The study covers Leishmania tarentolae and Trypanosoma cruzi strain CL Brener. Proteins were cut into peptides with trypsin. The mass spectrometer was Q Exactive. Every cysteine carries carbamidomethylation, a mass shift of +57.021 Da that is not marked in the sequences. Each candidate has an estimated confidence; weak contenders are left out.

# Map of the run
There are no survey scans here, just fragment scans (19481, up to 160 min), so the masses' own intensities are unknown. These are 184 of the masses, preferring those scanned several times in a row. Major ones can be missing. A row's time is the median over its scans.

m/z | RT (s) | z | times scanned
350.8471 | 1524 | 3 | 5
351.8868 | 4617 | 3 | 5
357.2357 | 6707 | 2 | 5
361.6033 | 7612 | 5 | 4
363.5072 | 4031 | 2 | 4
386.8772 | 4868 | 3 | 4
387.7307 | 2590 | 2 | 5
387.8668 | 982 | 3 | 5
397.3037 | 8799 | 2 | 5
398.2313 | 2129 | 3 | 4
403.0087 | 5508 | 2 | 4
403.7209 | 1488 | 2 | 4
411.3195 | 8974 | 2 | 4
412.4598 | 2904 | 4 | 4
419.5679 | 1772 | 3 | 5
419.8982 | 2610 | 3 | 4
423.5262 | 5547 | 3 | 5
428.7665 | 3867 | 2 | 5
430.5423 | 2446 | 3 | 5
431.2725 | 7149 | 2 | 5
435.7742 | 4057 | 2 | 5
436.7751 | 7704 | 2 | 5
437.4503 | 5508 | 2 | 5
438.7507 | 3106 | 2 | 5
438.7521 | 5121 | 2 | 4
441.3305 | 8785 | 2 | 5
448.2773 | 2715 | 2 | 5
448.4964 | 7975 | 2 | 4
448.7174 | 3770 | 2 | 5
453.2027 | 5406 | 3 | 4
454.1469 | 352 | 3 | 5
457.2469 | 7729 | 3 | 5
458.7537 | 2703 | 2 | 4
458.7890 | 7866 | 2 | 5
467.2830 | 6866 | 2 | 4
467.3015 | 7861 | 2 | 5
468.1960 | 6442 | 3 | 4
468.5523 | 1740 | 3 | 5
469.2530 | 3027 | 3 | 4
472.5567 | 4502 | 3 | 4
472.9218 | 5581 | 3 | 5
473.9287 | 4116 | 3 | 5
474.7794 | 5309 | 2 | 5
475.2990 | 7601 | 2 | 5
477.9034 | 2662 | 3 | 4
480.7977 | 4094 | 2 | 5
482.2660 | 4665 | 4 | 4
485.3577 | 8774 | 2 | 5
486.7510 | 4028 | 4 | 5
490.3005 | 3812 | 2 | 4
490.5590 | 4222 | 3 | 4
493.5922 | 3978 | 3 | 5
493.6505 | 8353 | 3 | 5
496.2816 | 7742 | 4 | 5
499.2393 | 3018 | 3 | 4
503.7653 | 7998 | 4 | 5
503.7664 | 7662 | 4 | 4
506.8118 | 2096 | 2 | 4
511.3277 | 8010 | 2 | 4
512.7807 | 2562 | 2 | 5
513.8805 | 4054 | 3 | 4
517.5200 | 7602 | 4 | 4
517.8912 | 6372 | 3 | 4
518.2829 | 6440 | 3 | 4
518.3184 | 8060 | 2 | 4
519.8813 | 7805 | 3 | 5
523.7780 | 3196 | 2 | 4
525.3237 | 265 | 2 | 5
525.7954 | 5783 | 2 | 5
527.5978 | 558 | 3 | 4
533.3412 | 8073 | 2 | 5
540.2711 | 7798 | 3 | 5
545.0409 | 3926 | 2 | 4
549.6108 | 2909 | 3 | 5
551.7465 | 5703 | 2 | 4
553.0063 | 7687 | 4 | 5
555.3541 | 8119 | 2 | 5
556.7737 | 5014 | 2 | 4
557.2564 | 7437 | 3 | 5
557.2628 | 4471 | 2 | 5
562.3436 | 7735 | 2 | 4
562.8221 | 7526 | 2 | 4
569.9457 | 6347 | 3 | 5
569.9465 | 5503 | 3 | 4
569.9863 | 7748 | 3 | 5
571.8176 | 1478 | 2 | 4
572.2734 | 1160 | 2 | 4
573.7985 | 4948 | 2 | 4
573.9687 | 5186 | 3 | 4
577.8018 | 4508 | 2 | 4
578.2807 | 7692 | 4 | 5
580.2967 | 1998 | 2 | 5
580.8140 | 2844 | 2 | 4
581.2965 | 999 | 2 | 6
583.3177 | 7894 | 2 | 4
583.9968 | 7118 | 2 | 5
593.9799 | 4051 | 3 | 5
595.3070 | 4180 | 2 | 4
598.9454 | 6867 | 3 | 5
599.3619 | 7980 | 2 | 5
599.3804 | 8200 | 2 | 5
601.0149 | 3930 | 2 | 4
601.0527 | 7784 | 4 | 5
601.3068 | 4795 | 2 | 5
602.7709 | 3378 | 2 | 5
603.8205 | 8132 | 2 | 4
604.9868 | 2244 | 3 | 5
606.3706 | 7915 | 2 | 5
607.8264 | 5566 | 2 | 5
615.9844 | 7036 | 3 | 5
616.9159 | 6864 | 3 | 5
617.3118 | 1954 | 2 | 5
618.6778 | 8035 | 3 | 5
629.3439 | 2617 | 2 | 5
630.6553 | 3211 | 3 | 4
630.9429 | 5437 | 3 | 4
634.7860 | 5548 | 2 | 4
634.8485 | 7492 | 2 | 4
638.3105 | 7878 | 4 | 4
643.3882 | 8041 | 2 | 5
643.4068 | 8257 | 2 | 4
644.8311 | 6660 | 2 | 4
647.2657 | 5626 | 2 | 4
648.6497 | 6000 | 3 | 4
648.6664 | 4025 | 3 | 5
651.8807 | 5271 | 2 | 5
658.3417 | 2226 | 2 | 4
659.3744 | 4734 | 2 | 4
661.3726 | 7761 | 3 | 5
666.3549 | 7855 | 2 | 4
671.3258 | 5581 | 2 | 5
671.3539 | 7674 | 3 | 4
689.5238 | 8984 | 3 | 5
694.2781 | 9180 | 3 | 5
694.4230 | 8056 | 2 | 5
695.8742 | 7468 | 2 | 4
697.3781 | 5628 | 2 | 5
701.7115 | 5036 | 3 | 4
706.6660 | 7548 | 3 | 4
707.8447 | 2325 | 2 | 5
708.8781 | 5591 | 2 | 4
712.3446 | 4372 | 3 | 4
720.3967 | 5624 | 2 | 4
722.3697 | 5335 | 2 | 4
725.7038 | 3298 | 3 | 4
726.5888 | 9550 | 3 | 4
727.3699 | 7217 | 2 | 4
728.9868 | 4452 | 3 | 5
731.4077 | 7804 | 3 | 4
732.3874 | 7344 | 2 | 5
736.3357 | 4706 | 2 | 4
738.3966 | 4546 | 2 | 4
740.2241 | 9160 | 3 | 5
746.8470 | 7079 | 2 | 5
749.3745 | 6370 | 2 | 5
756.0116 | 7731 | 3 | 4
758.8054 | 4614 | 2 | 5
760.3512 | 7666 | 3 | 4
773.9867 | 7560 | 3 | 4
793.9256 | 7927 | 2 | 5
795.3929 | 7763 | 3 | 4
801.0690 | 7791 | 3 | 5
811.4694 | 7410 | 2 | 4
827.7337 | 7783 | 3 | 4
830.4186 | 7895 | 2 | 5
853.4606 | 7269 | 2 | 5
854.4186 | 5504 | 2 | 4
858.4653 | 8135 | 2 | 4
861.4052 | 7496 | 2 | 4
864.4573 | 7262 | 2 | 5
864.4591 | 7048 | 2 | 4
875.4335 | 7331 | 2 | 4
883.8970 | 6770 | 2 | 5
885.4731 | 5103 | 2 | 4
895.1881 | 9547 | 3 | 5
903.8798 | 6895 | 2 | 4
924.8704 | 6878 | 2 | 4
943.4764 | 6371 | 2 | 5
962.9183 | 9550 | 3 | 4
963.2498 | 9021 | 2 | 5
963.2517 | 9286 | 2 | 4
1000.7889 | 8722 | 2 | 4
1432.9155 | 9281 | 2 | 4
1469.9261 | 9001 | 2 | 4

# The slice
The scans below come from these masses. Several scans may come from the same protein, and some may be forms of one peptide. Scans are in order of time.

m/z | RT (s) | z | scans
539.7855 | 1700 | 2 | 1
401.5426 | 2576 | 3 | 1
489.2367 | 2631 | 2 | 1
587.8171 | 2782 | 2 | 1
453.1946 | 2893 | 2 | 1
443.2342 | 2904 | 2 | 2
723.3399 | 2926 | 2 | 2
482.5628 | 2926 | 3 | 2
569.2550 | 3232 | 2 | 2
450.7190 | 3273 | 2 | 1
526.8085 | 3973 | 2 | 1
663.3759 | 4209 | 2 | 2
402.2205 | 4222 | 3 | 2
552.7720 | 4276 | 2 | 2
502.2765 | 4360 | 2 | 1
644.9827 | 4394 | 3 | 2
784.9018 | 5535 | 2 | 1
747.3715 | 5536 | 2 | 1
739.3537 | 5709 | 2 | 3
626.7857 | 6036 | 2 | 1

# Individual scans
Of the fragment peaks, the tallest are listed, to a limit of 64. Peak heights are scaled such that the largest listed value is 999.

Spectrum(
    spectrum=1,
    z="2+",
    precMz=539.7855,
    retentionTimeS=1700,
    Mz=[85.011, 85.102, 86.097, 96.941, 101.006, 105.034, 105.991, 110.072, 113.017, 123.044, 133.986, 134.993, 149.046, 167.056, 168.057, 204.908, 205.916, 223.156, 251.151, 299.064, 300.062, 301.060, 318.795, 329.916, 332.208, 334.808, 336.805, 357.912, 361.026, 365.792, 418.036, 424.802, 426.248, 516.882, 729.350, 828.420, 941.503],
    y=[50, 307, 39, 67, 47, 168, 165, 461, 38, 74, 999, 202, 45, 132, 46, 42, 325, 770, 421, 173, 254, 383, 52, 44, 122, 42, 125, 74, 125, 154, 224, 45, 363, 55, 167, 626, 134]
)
Fragment annotation: y(4) 426.248 | y(7) 729.350 | y(8) 828.420 | y(9) 941.503 | b(2) 251.151 | b(3)-18 332.208 | a(2) 223.156 | immonium L/I 86.097 | immonium H 110.072
Rank 1: HIVSSEPPGR
Est. probability: 90%
Alternatives: -

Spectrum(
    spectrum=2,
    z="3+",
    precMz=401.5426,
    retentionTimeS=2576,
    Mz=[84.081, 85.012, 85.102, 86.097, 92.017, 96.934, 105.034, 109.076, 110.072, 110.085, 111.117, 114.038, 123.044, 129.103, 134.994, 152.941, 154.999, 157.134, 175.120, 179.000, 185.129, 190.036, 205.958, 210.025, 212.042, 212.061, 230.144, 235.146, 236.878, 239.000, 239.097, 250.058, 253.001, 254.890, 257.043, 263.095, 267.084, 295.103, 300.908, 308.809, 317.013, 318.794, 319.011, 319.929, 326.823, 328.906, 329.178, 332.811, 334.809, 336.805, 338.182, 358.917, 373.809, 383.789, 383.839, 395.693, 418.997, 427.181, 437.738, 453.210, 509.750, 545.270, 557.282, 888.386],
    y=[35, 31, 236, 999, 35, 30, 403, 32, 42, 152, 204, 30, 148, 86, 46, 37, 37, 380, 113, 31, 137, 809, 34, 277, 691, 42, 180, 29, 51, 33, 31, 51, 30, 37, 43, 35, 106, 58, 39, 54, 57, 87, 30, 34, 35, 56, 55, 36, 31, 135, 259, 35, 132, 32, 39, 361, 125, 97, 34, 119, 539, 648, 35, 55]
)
Fragment annotation: y(1) 175.120 | y(3)^2 230.144 | y(5)^2 338.182 | y(6)^2 395.693 | y(7)^2 453.210 | y(8)^2 509.750 | y(9)^2 545.270 | b(2) 185.129 | y(4)-17 557.282 | y(5)-18^2 329.178 | y(7)-17 888.386 | a(2) 157.134 | immonium L/I 86.097
Rank 1: LALDDTDRQR
Est. probability: 99%
Alternatives: -

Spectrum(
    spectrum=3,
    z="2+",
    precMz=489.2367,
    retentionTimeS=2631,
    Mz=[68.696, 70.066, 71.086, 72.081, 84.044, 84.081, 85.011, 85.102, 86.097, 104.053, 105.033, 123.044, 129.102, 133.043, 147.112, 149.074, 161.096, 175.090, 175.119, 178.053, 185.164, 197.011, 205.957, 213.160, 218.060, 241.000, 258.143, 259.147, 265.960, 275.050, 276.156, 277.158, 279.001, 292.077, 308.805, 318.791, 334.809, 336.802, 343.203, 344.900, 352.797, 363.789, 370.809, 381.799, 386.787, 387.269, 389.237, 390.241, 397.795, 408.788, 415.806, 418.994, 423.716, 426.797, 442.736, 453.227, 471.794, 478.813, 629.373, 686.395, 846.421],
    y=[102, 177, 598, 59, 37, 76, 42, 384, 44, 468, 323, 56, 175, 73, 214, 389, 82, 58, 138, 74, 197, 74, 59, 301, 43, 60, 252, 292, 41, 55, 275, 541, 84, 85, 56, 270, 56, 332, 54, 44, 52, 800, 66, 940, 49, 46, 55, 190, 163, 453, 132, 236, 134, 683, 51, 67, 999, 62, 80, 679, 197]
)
Fragment annotation: y(1) 175.119 | y(3) 387.269 | y(6) 629.373 | y(7) 686.395 | y(8) 846.421 | y(8)^2 423.716 | b(2) 292.077 | immonium V 72.081 | immonium Q-17 84.044 | immonium L/I 86.097 | immonium M 104.053 | immonium C(cam) 133.043
Rank 1: MCGGGQLVR
Est. probability: 90%
Alternatives: -

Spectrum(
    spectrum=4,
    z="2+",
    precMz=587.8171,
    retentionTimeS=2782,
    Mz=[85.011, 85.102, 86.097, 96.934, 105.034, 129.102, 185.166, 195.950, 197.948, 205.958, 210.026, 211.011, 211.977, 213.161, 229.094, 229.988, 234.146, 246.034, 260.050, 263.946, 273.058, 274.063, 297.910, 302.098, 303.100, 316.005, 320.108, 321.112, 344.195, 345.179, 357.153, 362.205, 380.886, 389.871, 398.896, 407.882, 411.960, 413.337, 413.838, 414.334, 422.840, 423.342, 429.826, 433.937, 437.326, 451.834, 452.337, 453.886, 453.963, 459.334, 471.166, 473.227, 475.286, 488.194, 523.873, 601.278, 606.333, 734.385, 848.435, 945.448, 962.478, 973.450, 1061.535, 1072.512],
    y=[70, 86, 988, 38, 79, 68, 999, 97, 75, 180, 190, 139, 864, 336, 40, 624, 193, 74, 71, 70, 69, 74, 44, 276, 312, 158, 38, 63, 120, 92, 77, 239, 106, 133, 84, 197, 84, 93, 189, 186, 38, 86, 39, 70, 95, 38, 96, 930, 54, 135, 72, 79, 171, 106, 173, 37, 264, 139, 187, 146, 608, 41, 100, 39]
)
Fragment annotation: y(2) 234.146 | y(3) 362.205 | y(4) 475.286 | y(5) 606.333 | y(6) 734.385 | y(7) 848.435 | y(8) 962.478 | y(9) 1061.535 | b(2) 213.161 | y(1)-18 129.102 | y(3)-18 344.195 | y(3)-17 345.179 | y(8)-17 945.448 | y(8)-17^2 473.227 | a(2) 185.166 | internal NNQ 357.153 | internal NNQM 488.194 | immonium L/I 86.097
Rank 1: IVNNQMIQSK
Est. probability: 99%
Alternatives: -

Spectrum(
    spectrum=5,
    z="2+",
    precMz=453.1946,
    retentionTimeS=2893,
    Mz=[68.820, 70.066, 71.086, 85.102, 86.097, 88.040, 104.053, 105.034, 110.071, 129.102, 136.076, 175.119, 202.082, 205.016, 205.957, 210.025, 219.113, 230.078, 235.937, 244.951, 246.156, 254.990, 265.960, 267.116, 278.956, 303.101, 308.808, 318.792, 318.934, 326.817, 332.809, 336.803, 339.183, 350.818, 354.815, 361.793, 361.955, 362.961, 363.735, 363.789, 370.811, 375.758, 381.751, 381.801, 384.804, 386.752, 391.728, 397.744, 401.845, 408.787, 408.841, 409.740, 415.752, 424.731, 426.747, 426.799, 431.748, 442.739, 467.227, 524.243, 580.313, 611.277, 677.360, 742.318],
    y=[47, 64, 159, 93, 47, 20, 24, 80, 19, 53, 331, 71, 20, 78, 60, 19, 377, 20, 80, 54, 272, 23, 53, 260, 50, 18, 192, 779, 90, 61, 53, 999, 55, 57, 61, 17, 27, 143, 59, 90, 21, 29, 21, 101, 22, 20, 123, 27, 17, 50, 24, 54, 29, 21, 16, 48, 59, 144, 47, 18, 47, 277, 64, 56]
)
Fragment annotation: y(1) 175.119 | y(2) 246.156 | y(4) 524.243 | y(5) 611.277 | y(6) 742.318 | a(2) 267.116 | immonium D 88.040 | immonium M 104.053 | immonium Y 136.076
Rank 1: YMSYDAR
Est. probability: 98%
Alternatives: -

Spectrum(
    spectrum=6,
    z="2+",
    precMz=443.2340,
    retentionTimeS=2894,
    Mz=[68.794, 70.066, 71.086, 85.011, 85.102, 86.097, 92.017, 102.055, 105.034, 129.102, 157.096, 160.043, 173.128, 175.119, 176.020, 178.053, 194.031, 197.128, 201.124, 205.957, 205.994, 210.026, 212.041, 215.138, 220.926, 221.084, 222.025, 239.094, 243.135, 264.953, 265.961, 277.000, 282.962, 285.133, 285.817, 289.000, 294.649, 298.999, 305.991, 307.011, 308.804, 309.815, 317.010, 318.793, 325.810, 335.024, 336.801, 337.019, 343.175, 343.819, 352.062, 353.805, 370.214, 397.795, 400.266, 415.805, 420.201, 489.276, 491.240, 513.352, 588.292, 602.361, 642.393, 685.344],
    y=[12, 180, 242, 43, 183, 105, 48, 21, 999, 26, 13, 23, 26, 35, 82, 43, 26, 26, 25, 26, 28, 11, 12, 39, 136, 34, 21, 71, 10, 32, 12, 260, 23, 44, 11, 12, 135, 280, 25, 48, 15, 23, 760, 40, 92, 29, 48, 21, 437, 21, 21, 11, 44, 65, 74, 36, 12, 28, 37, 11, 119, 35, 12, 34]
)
Fragment annotation: y(1) 175.119 | y(4) 420.201 | y(5) 491.240 | y(6) 588.292 | y(6)^2 294.649 | y(7) 685.344 | y(7)^2 343.175 | b(2) 201.124 | a(2) 173.128 | immonium P 70.066 | immonium L/I 86.097
Rank 1: LSPPAGGMR
Est. probability: 99%
Alternatives: -

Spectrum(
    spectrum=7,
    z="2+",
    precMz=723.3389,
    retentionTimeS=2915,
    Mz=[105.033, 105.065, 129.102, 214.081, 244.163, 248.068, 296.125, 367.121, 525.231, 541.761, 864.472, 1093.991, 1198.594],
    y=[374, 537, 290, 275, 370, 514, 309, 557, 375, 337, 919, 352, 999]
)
Fragment annotation: y(2) 244.163 | y(7) 864.472 | y(10) 1198.594 | b(2) 248.068 | y(1)-18 129.102
Rank 1: SCGNYYLESKPK
Est. probability: 90%
Alternatives: -

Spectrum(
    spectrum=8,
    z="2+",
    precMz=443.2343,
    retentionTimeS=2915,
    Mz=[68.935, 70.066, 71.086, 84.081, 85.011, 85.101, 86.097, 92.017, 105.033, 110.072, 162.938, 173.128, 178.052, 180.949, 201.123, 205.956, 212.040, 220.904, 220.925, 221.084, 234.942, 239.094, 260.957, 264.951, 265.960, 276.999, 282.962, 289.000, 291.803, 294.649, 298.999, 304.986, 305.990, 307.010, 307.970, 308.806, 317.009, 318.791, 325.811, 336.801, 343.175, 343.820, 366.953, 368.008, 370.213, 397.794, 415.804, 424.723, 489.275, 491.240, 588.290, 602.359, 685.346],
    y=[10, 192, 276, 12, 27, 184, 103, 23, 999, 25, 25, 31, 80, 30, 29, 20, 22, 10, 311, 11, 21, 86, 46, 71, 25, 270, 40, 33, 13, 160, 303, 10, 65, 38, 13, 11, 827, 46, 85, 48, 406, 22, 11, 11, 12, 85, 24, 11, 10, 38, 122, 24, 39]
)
Same precursor as scan 6 and at about the same time. Shared peaks include scan 6's b(2), y(5), y(6), y(6)^2, y(7) and y(7)^2.
Fragment annotation: y(5) 491.240 | y(6) 588.290 | y(6)^2 294.649 | y(7) 685.346 | y(7)^2 343.175 | b(2) 201.123 | a(2) 173.128 | immonium P 70.066 | immonium L/I 86.097
Rank 1: LSPPAGGMR
Est. probability: 90%
Alternatives: -

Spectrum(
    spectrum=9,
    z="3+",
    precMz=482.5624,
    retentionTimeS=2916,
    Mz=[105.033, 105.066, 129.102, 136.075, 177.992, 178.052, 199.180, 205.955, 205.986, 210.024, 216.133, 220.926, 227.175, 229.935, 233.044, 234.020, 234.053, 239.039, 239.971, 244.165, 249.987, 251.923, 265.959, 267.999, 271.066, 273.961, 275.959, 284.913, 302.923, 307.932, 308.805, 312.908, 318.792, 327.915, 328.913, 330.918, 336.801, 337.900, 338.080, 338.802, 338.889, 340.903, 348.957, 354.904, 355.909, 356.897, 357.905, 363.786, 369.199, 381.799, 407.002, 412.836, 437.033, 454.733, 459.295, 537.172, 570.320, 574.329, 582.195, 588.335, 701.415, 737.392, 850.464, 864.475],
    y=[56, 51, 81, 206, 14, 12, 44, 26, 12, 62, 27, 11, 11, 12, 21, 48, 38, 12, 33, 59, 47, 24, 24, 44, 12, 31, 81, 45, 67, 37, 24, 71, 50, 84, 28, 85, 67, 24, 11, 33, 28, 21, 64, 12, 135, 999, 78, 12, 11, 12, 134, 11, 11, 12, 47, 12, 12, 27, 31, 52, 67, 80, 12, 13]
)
Fragment annotation: y(2) 244.165 | y(4) 459.295 | y(5) 588.335 | y(6) 701.415 | y(7) 864.475 | b(5) 582.195 | y(1)-18 129.102 | y(5)-18 570.320 | immonium Y 136.075
Rank 1: SCGNYYLESKPK
Est. probability: 90%
Alternatives: -

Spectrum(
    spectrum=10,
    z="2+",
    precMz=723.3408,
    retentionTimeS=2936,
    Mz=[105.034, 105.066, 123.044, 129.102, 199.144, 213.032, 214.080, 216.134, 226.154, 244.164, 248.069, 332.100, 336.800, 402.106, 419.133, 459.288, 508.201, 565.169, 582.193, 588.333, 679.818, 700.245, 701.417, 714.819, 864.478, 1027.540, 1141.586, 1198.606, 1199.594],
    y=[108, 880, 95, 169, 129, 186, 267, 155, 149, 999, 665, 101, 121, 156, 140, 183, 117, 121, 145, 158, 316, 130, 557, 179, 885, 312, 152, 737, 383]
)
Same neutral mass as scan 9, in a different charge state and at about the same time. Shared peaks include scan 9's b(5), y(2), y(4), y(5), y(6) and y(7).
Fragment annotation: y(2) 244.164 | y(4) 459.288 | y(5) 588.333 | y(6) 701.417 | y(7) 864.478 | y(8) 1027.540 | y(9) 1141.586 | y(10) 1198.606 | y(11)^2 679.818 | b(2) 248.069 | b(4) 419.133 | b(5) 582.193 | y(1)-18 129.102 | y(2)-18 226.154 | b(4)-17 402.106 | b(5)-17 565.169 | precursor-17^2 714.819 | internal SK 216.134 | internal CGN 332.100
Rank 1: SCGNYYLESKPK
Est. probability: 99%
Alternatives: -

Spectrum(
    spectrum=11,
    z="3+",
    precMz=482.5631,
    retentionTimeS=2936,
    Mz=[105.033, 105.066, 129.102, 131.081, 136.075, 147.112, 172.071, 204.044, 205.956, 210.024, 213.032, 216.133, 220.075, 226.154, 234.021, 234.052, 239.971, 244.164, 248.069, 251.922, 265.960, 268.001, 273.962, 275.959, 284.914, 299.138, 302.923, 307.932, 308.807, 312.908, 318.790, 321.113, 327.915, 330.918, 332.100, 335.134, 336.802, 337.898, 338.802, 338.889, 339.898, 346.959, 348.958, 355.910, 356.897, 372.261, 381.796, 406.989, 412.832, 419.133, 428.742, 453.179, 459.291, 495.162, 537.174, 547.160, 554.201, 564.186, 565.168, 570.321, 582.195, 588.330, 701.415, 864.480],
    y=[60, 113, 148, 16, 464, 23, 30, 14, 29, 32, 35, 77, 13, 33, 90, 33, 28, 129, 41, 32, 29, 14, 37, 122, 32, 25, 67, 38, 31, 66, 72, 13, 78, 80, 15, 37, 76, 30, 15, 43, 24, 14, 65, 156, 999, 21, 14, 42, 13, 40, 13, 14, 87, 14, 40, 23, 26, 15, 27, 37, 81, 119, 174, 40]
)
The same neutral mass as scan 10, at another charge and at about the same time. Recurring here: that scan's b(2), b(4), b(5), y(2), y(4), y(5), y(6) and y(7).
Fragment annotation: y(1) 147.112 | y(2) 244.164 | y(3) 372.261 | y(4) 459.291 | y(5) 588.330 | y(6) 701.415 | y(7) 864.480 | b(2) 248.069 | b(4) 419.133 | b(5) 582.195 | y(1)-18 129.102 | y(2)-18 226.154 | y(5)-18 570.321 | b(5)-18 564.186 | b(5)-17 565.168 | a(2) 220.075 | a(5) 554.201 | internal CGN 332.100 | internal GNY 335.134 | internal CGNY 495.162 | immonium Y 136.075
Rank 1: SCGNYYLESKPK
Est. probability: 99%
Alternatives: -

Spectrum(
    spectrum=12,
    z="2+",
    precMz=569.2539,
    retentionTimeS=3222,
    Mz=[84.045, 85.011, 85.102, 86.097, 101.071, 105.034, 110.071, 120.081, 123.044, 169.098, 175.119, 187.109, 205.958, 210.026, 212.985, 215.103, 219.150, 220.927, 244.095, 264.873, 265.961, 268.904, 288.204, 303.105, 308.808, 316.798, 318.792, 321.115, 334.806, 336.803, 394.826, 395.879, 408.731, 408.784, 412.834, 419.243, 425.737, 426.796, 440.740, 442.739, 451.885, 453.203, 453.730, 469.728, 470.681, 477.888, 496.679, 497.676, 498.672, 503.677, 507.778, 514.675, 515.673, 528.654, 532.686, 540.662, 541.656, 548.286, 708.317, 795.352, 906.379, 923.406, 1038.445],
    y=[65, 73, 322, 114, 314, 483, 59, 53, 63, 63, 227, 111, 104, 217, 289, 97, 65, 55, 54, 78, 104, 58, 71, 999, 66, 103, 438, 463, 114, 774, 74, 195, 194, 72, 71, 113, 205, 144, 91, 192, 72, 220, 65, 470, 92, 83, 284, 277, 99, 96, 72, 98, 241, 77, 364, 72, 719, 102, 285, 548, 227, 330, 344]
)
Fragment annotation: y(1) 175.119 | y(2) 288.204 | y(3) 419.243 | y(4) 548.286 | y(5) 708.317 | y(6) 795.352 | y(7) 923.406 | y(8) 1038.445 | b(2) 215.103 | y(7)-17 906.379 | y(7)-18^2 453.203 | a(2) 187.109 | immonium E-18 84.045 | immonium L/I 86.097 | immonium Q 101.071
Rank 1: VDQSCEMLR
Est. probability: 99%
Alternatives: -

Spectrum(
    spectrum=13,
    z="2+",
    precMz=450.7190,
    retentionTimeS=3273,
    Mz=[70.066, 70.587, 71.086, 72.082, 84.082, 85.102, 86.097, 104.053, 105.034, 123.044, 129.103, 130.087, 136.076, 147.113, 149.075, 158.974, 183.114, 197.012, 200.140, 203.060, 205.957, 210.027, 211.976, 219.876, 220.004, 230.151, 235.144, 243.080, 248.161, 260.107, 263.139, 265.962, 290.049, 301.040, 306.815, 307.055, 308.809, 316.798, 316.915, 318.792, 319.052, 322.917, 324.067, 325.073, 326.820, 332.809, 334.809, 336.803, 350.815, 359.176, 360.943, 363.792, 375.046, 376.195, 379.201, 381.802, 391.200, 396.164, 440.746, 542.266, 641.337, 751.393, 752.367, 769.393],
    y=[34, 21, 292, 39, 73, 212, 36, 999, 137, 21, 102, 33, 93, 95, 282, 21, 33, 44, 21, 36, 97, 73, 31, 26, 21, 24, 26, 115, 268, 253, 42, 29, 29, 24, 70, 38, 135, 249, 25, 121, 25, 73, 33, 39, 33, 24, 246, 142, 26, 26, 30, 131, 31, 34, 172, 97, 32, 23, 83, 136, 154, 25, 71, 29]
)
Fragment annotation: y(1) 147.113 | y(2) 248.161 | y(3) 379.201 | y(4) 542.266 | y(5) 641.337 | y(6) 769.393 | b(2) 260.107 | b(3) 359.176 | y(1)-18 129.103 | y(1)-17 130.087 | y(2)-18 230.151 | y(6)-17 752.367 | y(6)-18^2 376.195 | b(2)-17 243.080 | internal VY-28 235.144 | internal VY 263.139 | internal QVY 391.200 | immonium V 72.082 | immonium K-17 84.082 | immonium M 104.053 | immonium Y 136.076
Rank 1: MQVYMTK
Est. probability: 99%
Alternatives: -

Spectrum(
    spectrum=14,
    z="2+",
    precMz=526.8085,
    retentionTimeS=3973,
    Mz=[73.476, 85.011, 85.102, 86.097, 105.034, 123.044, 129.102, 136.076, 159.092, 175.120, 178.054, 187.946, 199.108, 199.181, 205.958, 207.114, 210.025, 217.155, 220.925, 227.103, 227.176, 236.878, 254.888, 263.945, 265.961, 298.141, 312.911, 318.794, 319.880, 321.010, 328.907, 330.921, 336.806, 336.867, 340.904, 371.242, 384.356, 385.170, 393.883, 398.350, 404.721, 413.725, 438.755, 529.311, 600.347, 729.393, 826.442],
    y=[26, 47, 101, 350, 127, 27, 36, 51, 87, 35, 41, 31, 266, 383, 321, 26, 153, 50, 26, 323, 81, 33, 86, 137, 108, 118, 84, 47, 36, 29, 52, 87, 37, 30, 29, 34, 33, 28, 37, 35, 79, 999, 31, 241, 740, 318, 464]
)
Fragment annotation: y(1) 175.120 | y(3) 371.242 | y(5) 529.311 | y(6) 600.347 | y(7) 729.393 | y(8) 826.442 | y(8)^2 413.725 | b(2) 227.176 | y(8)-18^2 404.721 | a(2) 199.181 | internal PE-28 199.108 | internal PE 227.103 | internal PEA 298.141 | internal PEAS 385.170 | immonium L/I 86.097
Rank 1: LLPEASAPVR
Est. probability: 99%
Alternatives: -

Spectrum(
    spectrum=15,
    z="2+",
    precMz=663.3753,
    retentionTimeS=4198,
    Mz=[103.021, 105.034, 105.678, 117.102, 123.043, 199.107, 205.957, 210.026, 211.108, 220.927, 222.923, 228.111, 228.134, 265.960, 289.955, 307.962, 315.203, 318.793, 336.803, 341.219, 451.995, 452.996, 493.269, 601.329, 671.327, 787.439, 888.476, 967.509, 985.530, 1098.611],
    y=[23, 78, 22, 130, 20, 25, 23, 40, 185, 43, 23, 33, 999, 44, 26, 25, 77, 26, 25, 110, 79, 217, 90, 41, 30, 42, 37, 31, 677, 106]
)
Fragment annotation: y(3) 315.203 | y(6) 601.329 | y(8) 787.439 | y(9) 888.476 | y(10) 985.530 | y(10)^2 493.269 | y(11) 1098.611 | b(2) 228.134 | b(3) 341.219 | y(10)-18 967.509 | b(2)-17 211.108 | internal PT 199.107
Rank 1: VQIPTSVGTQPAK
Est. probability: 99%
Alternatives: -

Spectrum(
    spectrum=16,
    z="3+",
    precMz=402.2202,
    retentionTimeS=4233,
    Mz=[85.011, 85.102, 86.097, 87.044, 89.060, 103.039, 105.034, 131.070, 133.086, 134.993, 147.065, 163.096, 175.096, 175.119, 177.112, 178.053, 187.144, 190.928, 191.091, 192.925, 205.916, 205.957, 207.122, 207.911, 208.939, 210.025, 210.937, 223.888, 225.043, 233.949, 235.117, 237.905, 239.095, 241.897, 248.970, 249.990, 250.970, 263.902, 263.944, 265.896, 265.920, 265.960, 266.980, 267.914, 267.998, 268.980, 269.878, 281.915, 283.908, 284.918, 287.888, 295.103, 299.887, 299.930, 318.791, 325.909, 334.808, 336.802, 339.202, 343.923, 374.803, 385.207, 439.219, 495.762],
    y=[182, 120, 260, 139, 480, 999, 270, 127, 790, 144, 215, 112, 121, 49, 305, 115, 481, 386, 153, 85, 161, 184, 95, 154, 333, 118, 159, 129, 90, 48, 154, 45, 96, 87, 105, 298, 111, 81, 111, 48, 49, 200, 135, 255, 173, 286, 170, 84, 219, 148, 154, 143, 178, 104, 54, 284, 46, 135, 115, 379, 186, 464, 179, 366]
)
Fragment annotation: y(1) 175.119 | y(7)^2 439.219 | y(8)^2 495.762 | a(2) 187.144 | immonium L/I 86.097
Rank 1: TLLCLGDTRR
Est. probability: 45%
Alternatives: -

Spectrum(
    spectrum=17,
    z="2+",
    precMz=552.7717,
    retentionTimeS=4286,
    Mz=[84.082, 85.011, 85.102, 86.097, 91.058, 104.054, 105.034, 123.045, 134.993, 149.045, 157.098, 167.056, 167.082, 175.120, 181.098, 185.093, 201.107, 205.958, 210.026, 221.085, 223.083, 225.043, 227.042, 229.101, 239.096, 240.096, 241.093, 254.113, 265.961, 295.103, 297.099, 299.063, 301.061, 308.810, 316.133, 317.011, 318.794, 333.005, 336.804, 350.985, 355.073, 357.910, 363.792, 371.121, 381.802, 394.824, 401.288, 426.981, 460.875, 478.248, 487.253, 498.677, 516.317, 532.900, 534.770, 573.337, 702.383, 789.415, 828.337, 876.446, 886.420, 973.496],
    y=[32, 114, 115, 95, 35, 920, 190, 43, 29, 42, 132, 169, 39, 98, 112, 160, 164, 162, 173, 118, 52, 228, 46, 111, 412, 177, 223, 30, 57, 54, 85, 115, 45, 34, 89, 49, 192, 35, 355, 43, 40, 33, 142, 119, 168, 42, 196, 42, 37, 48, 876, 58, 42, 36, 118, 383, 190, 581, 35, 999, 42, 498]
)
Fragment annotation: y(1) 175.120 | y(3) 401.288 | y(4) 516.317 | y(5) 573.337 | y(6) 702.383 | y(7) 789.415 | y(8) 876.446 | y(9) 973.496 | y(9)^2 487.253 | b(2) 229.101 | b(3) 316.133 | y(9)-18^2 478.248 | a(2) 201.107 | internal PS-28 157.098 | internal PS-18 167.082 | internal PS 185.093 | immonium L/I 86.097 | immonium M 104.054
Rank 1: MPSSEGDILR
Est. probability: 99%
Alternatives: -

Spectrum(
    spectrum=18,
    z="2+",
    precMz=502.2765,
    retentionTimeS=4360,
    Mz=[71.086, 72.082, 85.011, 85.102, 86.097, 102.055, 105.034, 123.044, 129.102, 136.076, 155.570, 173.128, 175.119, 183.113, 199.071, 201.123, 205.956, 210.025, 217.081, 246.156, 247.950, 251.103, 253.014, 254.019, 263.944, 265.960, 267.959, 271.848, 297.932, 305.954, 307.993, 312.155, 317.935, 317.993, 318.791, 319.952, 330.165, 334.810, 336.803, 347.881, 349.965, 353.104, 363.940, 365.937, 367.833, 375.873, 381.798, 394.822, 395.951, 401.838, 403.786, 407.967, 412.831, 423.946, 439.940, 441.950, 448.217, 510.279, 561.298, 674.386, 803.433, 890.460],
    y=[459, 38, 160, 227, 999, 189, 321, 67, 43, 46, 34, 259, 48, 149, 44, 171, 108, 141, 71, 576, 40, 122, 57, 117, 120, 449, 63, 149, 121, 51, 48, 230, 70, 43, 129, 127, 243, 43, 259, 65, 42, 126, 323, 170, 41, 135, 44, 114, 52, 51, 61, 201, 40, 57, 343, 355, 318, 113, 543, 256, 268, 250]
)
Fragment annotation: y(1) 175.119 | y(2) 246.156 | y(4) 448.217 | y(5) 561.298 | y(6) 674.386 | y(7) 803.433 | y(8) 890.460 | b(2) 201.123 | b(3) 330.165 | b(2)-18 183.113 | b(3)-18 312.155 | a(2) 173.128 | internal SE-18 199.071 | internal SE 217.081 | immonium L/I 86.097 | immonium E 102.055
Rank 1: LSELLSDAR
Est. probability: 99%
Alternatives: -

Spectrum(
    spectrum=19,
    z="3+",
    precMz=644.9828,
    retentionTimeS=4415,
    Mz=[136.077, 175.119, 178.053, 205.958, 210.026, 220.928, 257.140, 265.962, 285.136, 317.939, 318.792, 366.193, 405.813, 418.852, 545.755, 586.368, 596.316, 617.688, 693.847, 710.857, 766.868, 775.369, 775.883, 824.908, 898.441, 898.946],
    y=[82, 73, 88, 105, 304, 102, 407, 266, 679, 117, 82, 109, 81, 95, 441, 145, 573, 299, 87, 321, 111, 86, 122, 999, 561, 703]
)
Fragment annotation: y(1) 175.119 | y(5) 586.368 | y(10)^2 596.316 | y(13)^2 710.857 | y(14)^2 775.369 | y(15)^2 824.908 | y(16)^2 898.441 | b(2) 285.136 | b(3)-18 366.193 | a(2) 257.140 | immonium Y 136.077 | y(16)^2 isotope 898.946
Rank 1: HFVEGGDYGNRDALINR
Est. probability: 90%
Alternatives: -

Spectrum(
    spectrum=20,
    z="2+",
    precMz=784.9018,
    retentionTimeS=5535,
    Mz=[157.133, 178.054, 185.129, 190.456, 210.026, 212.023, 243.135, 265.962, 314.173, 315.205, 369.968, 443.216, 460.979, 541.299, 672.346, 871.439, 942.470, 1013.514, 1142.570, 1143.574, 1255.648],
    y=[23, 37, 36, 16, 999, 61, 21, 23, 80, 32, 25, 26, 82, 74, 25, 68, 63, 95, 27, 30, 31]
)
Fragment annotation: y(3) 315.205 | y(5) 541.299 | y(6) 672.346 | y(8) 871.439 | y(9) 942.470 | y(10) 1013.514 | y(11) 1142.570 | y(12) 1255.648 | b(2) 185.129 | b(3) 314.173 | a(2) 157.133 | internal AELE 443.216 | y(11) isotope 1143.574
Rank 1: LAELEAAAQMPEPAK
Est. probability: 99%
Alternatives: -

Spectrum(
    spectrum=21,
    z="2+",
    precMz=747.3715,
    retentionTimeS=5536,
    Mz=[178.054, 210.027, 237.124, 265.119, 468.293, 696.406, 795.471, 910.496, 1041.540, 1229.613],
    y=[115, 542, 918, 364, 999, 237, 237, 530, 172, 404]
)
Fragment annotation: y(4) 468.293 | y(6) 696.406 | y(7) 795.471 | y(8) 910.496 | y(9) 1041.540 | y(11) 1229.613 | b(2) 265.119 | a(2) 237.124
Rank 1: TYSTMDVVEPPVR
Est. probability: 99%
Alternatives: -

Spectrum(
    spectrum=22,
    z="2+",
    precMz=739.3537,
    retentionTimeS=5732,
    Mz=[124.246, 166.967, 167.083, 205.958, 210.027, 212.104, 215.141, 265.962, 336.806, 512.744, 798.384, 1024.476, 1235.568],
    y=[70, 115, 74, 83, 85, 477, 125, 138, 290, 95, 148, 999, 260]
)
Fragment annotation: y(6) 798.384 | y(8) 1024.476 | y(8)^2 512.744 | y(10) 1235.568 | a(2) 215.141 | internal PN 212.104
Rank 1: EIPNPEYTVMER
Est. probability: 90%
Alternatives: -

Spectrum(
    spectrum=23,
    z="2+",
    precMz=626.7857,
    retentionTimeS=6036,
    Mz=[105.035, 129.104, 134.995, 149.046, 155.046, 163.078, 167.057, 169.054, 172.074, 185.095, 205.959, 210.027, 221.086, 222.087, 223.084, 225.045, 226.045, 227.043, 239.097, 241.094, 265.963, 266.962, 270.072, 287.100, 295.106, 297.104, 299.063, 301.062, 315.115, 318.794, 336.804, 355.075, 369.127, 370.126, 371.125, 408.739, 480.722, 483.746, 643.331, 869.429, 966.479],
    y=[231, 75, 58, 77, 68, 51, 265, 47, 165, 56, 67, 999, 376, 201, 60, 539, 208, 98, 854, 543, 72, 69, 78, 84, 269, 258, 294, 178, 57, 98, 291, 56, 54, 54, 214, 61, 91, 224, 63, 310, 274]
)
Fragment annotation: y(4) 643.331 | y(6) 869.429 | y(7) 966.479 | y(7)^2 483.746 | b(2) 172.074 | b(3) 287.100 | y(1)-18 129.104 | b(2)-17 155.046 | b(3)-17 270.072
Rank 1: GNDPPEWFYK
Est. probability: 90%
Alternatives: -

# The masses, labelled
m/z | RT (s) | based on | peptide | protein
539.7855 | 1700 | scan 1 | HIVSSEPPGR | Uncharacterized protein (Q4DKU1)
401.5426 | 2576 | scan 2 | LALDDTDRQR | Uncharacterized protein (Q4DIY1)
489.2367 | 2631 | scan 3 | MCGGGQLVR | Uncharacterized protein (Q4DKU1)
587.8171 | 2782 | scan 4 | IVNNQMIQSK | 60S ribosomal protein L7, putative (Q4DVM5)
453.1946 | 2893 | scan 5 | YMSYDAR | Uncharacterized protein (Q4DKU1)
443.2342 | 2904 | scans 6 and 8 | LSPPAGGMR | 60S ribosomal protein L7, putative (Q4DVM5)
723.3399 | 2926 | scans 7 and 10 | SCGNYYLESKPK | 60S ribosomal protein L7, putative (Q4DVM5)
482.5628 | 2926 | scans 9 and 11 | SCGNYYLESKPK | 60S ribosomal protein L7, putative (Q4DVM5)
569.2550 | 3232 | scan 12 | VDQSCEMLR | Uncharacterized protein (Q4DIY1)
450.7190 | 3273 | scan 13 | MQVYMTK | Uncharacterized protein (Q4DKU1)
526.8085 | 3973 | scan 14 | LLPEASAPVR | Uncharacterized protein (Q4DKU1)
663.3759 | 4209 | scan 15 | VQIPTSVGTQPAK | Uncharacterized protein (Q4DKU1)
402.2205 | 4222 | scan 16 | TLLCLGDTRR (only a guess) | Uncharacterized protein (Q4DKU1), if the peptide is right
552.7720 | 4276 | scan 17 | MPSSEGDILR | Uncharacterized protein (Q4DKU1)
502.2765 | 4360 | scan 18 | LSELLSDAR | Uncharacterized protein (Q4DIY1)
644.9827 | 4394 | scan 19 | HFVEGGDYGNRDALINR | 60S ribosomal protein L7, putative (Q4DVM5)
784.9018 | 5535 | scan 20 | LAELEAAAQMPEPAK | Uncharacterized protein (Q4DKU1)
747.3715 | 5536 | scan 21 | TYSTMDVVEPPVR | Uncharacterized protein (Q4DKU1)
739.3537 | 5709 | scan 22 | EIPNPEYTVMER | Uncharacterized protein (Q4DKU1)
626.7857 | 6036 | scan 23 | GNDPPEWFYK | Uncharacterized protein (Q4DKU1)

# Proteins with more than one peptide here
- Scans 1, 3, 5, 13, 14, 15, 17, 20, 21, 22 and 23: 11 peptides of Uncharacterized protein (Tc00.1047053509769.120, Q4DKU1, Trypanosoma cruzi). These scans cover residues 98-110, 153-162, 291-303, 376-392, 520-528, 573-587, 594-605, 628-637 and 655-671 of its 724 residues. Scan 16 may belong here too.
- Scans 2, 12 and 18: 3 peptides of Uncharacterized protein (Tc00.1047053511445.130, Q4DIY1, Trypanosoma cruzi). These scans cover residues 175-184, 557-565 and 767-775 of its 874 residues.
- Scans 4, 6, 7, 8, 9, 10, 11 and 19: 4 peptides of 60S ribosomal protein L7, putative (Tc00.1047053508207.100, Q4DVM5, Trypanosoma cruzi). These scans cover residues 71-82, 163-172, 207-215 and 220-236 of its 242 residues.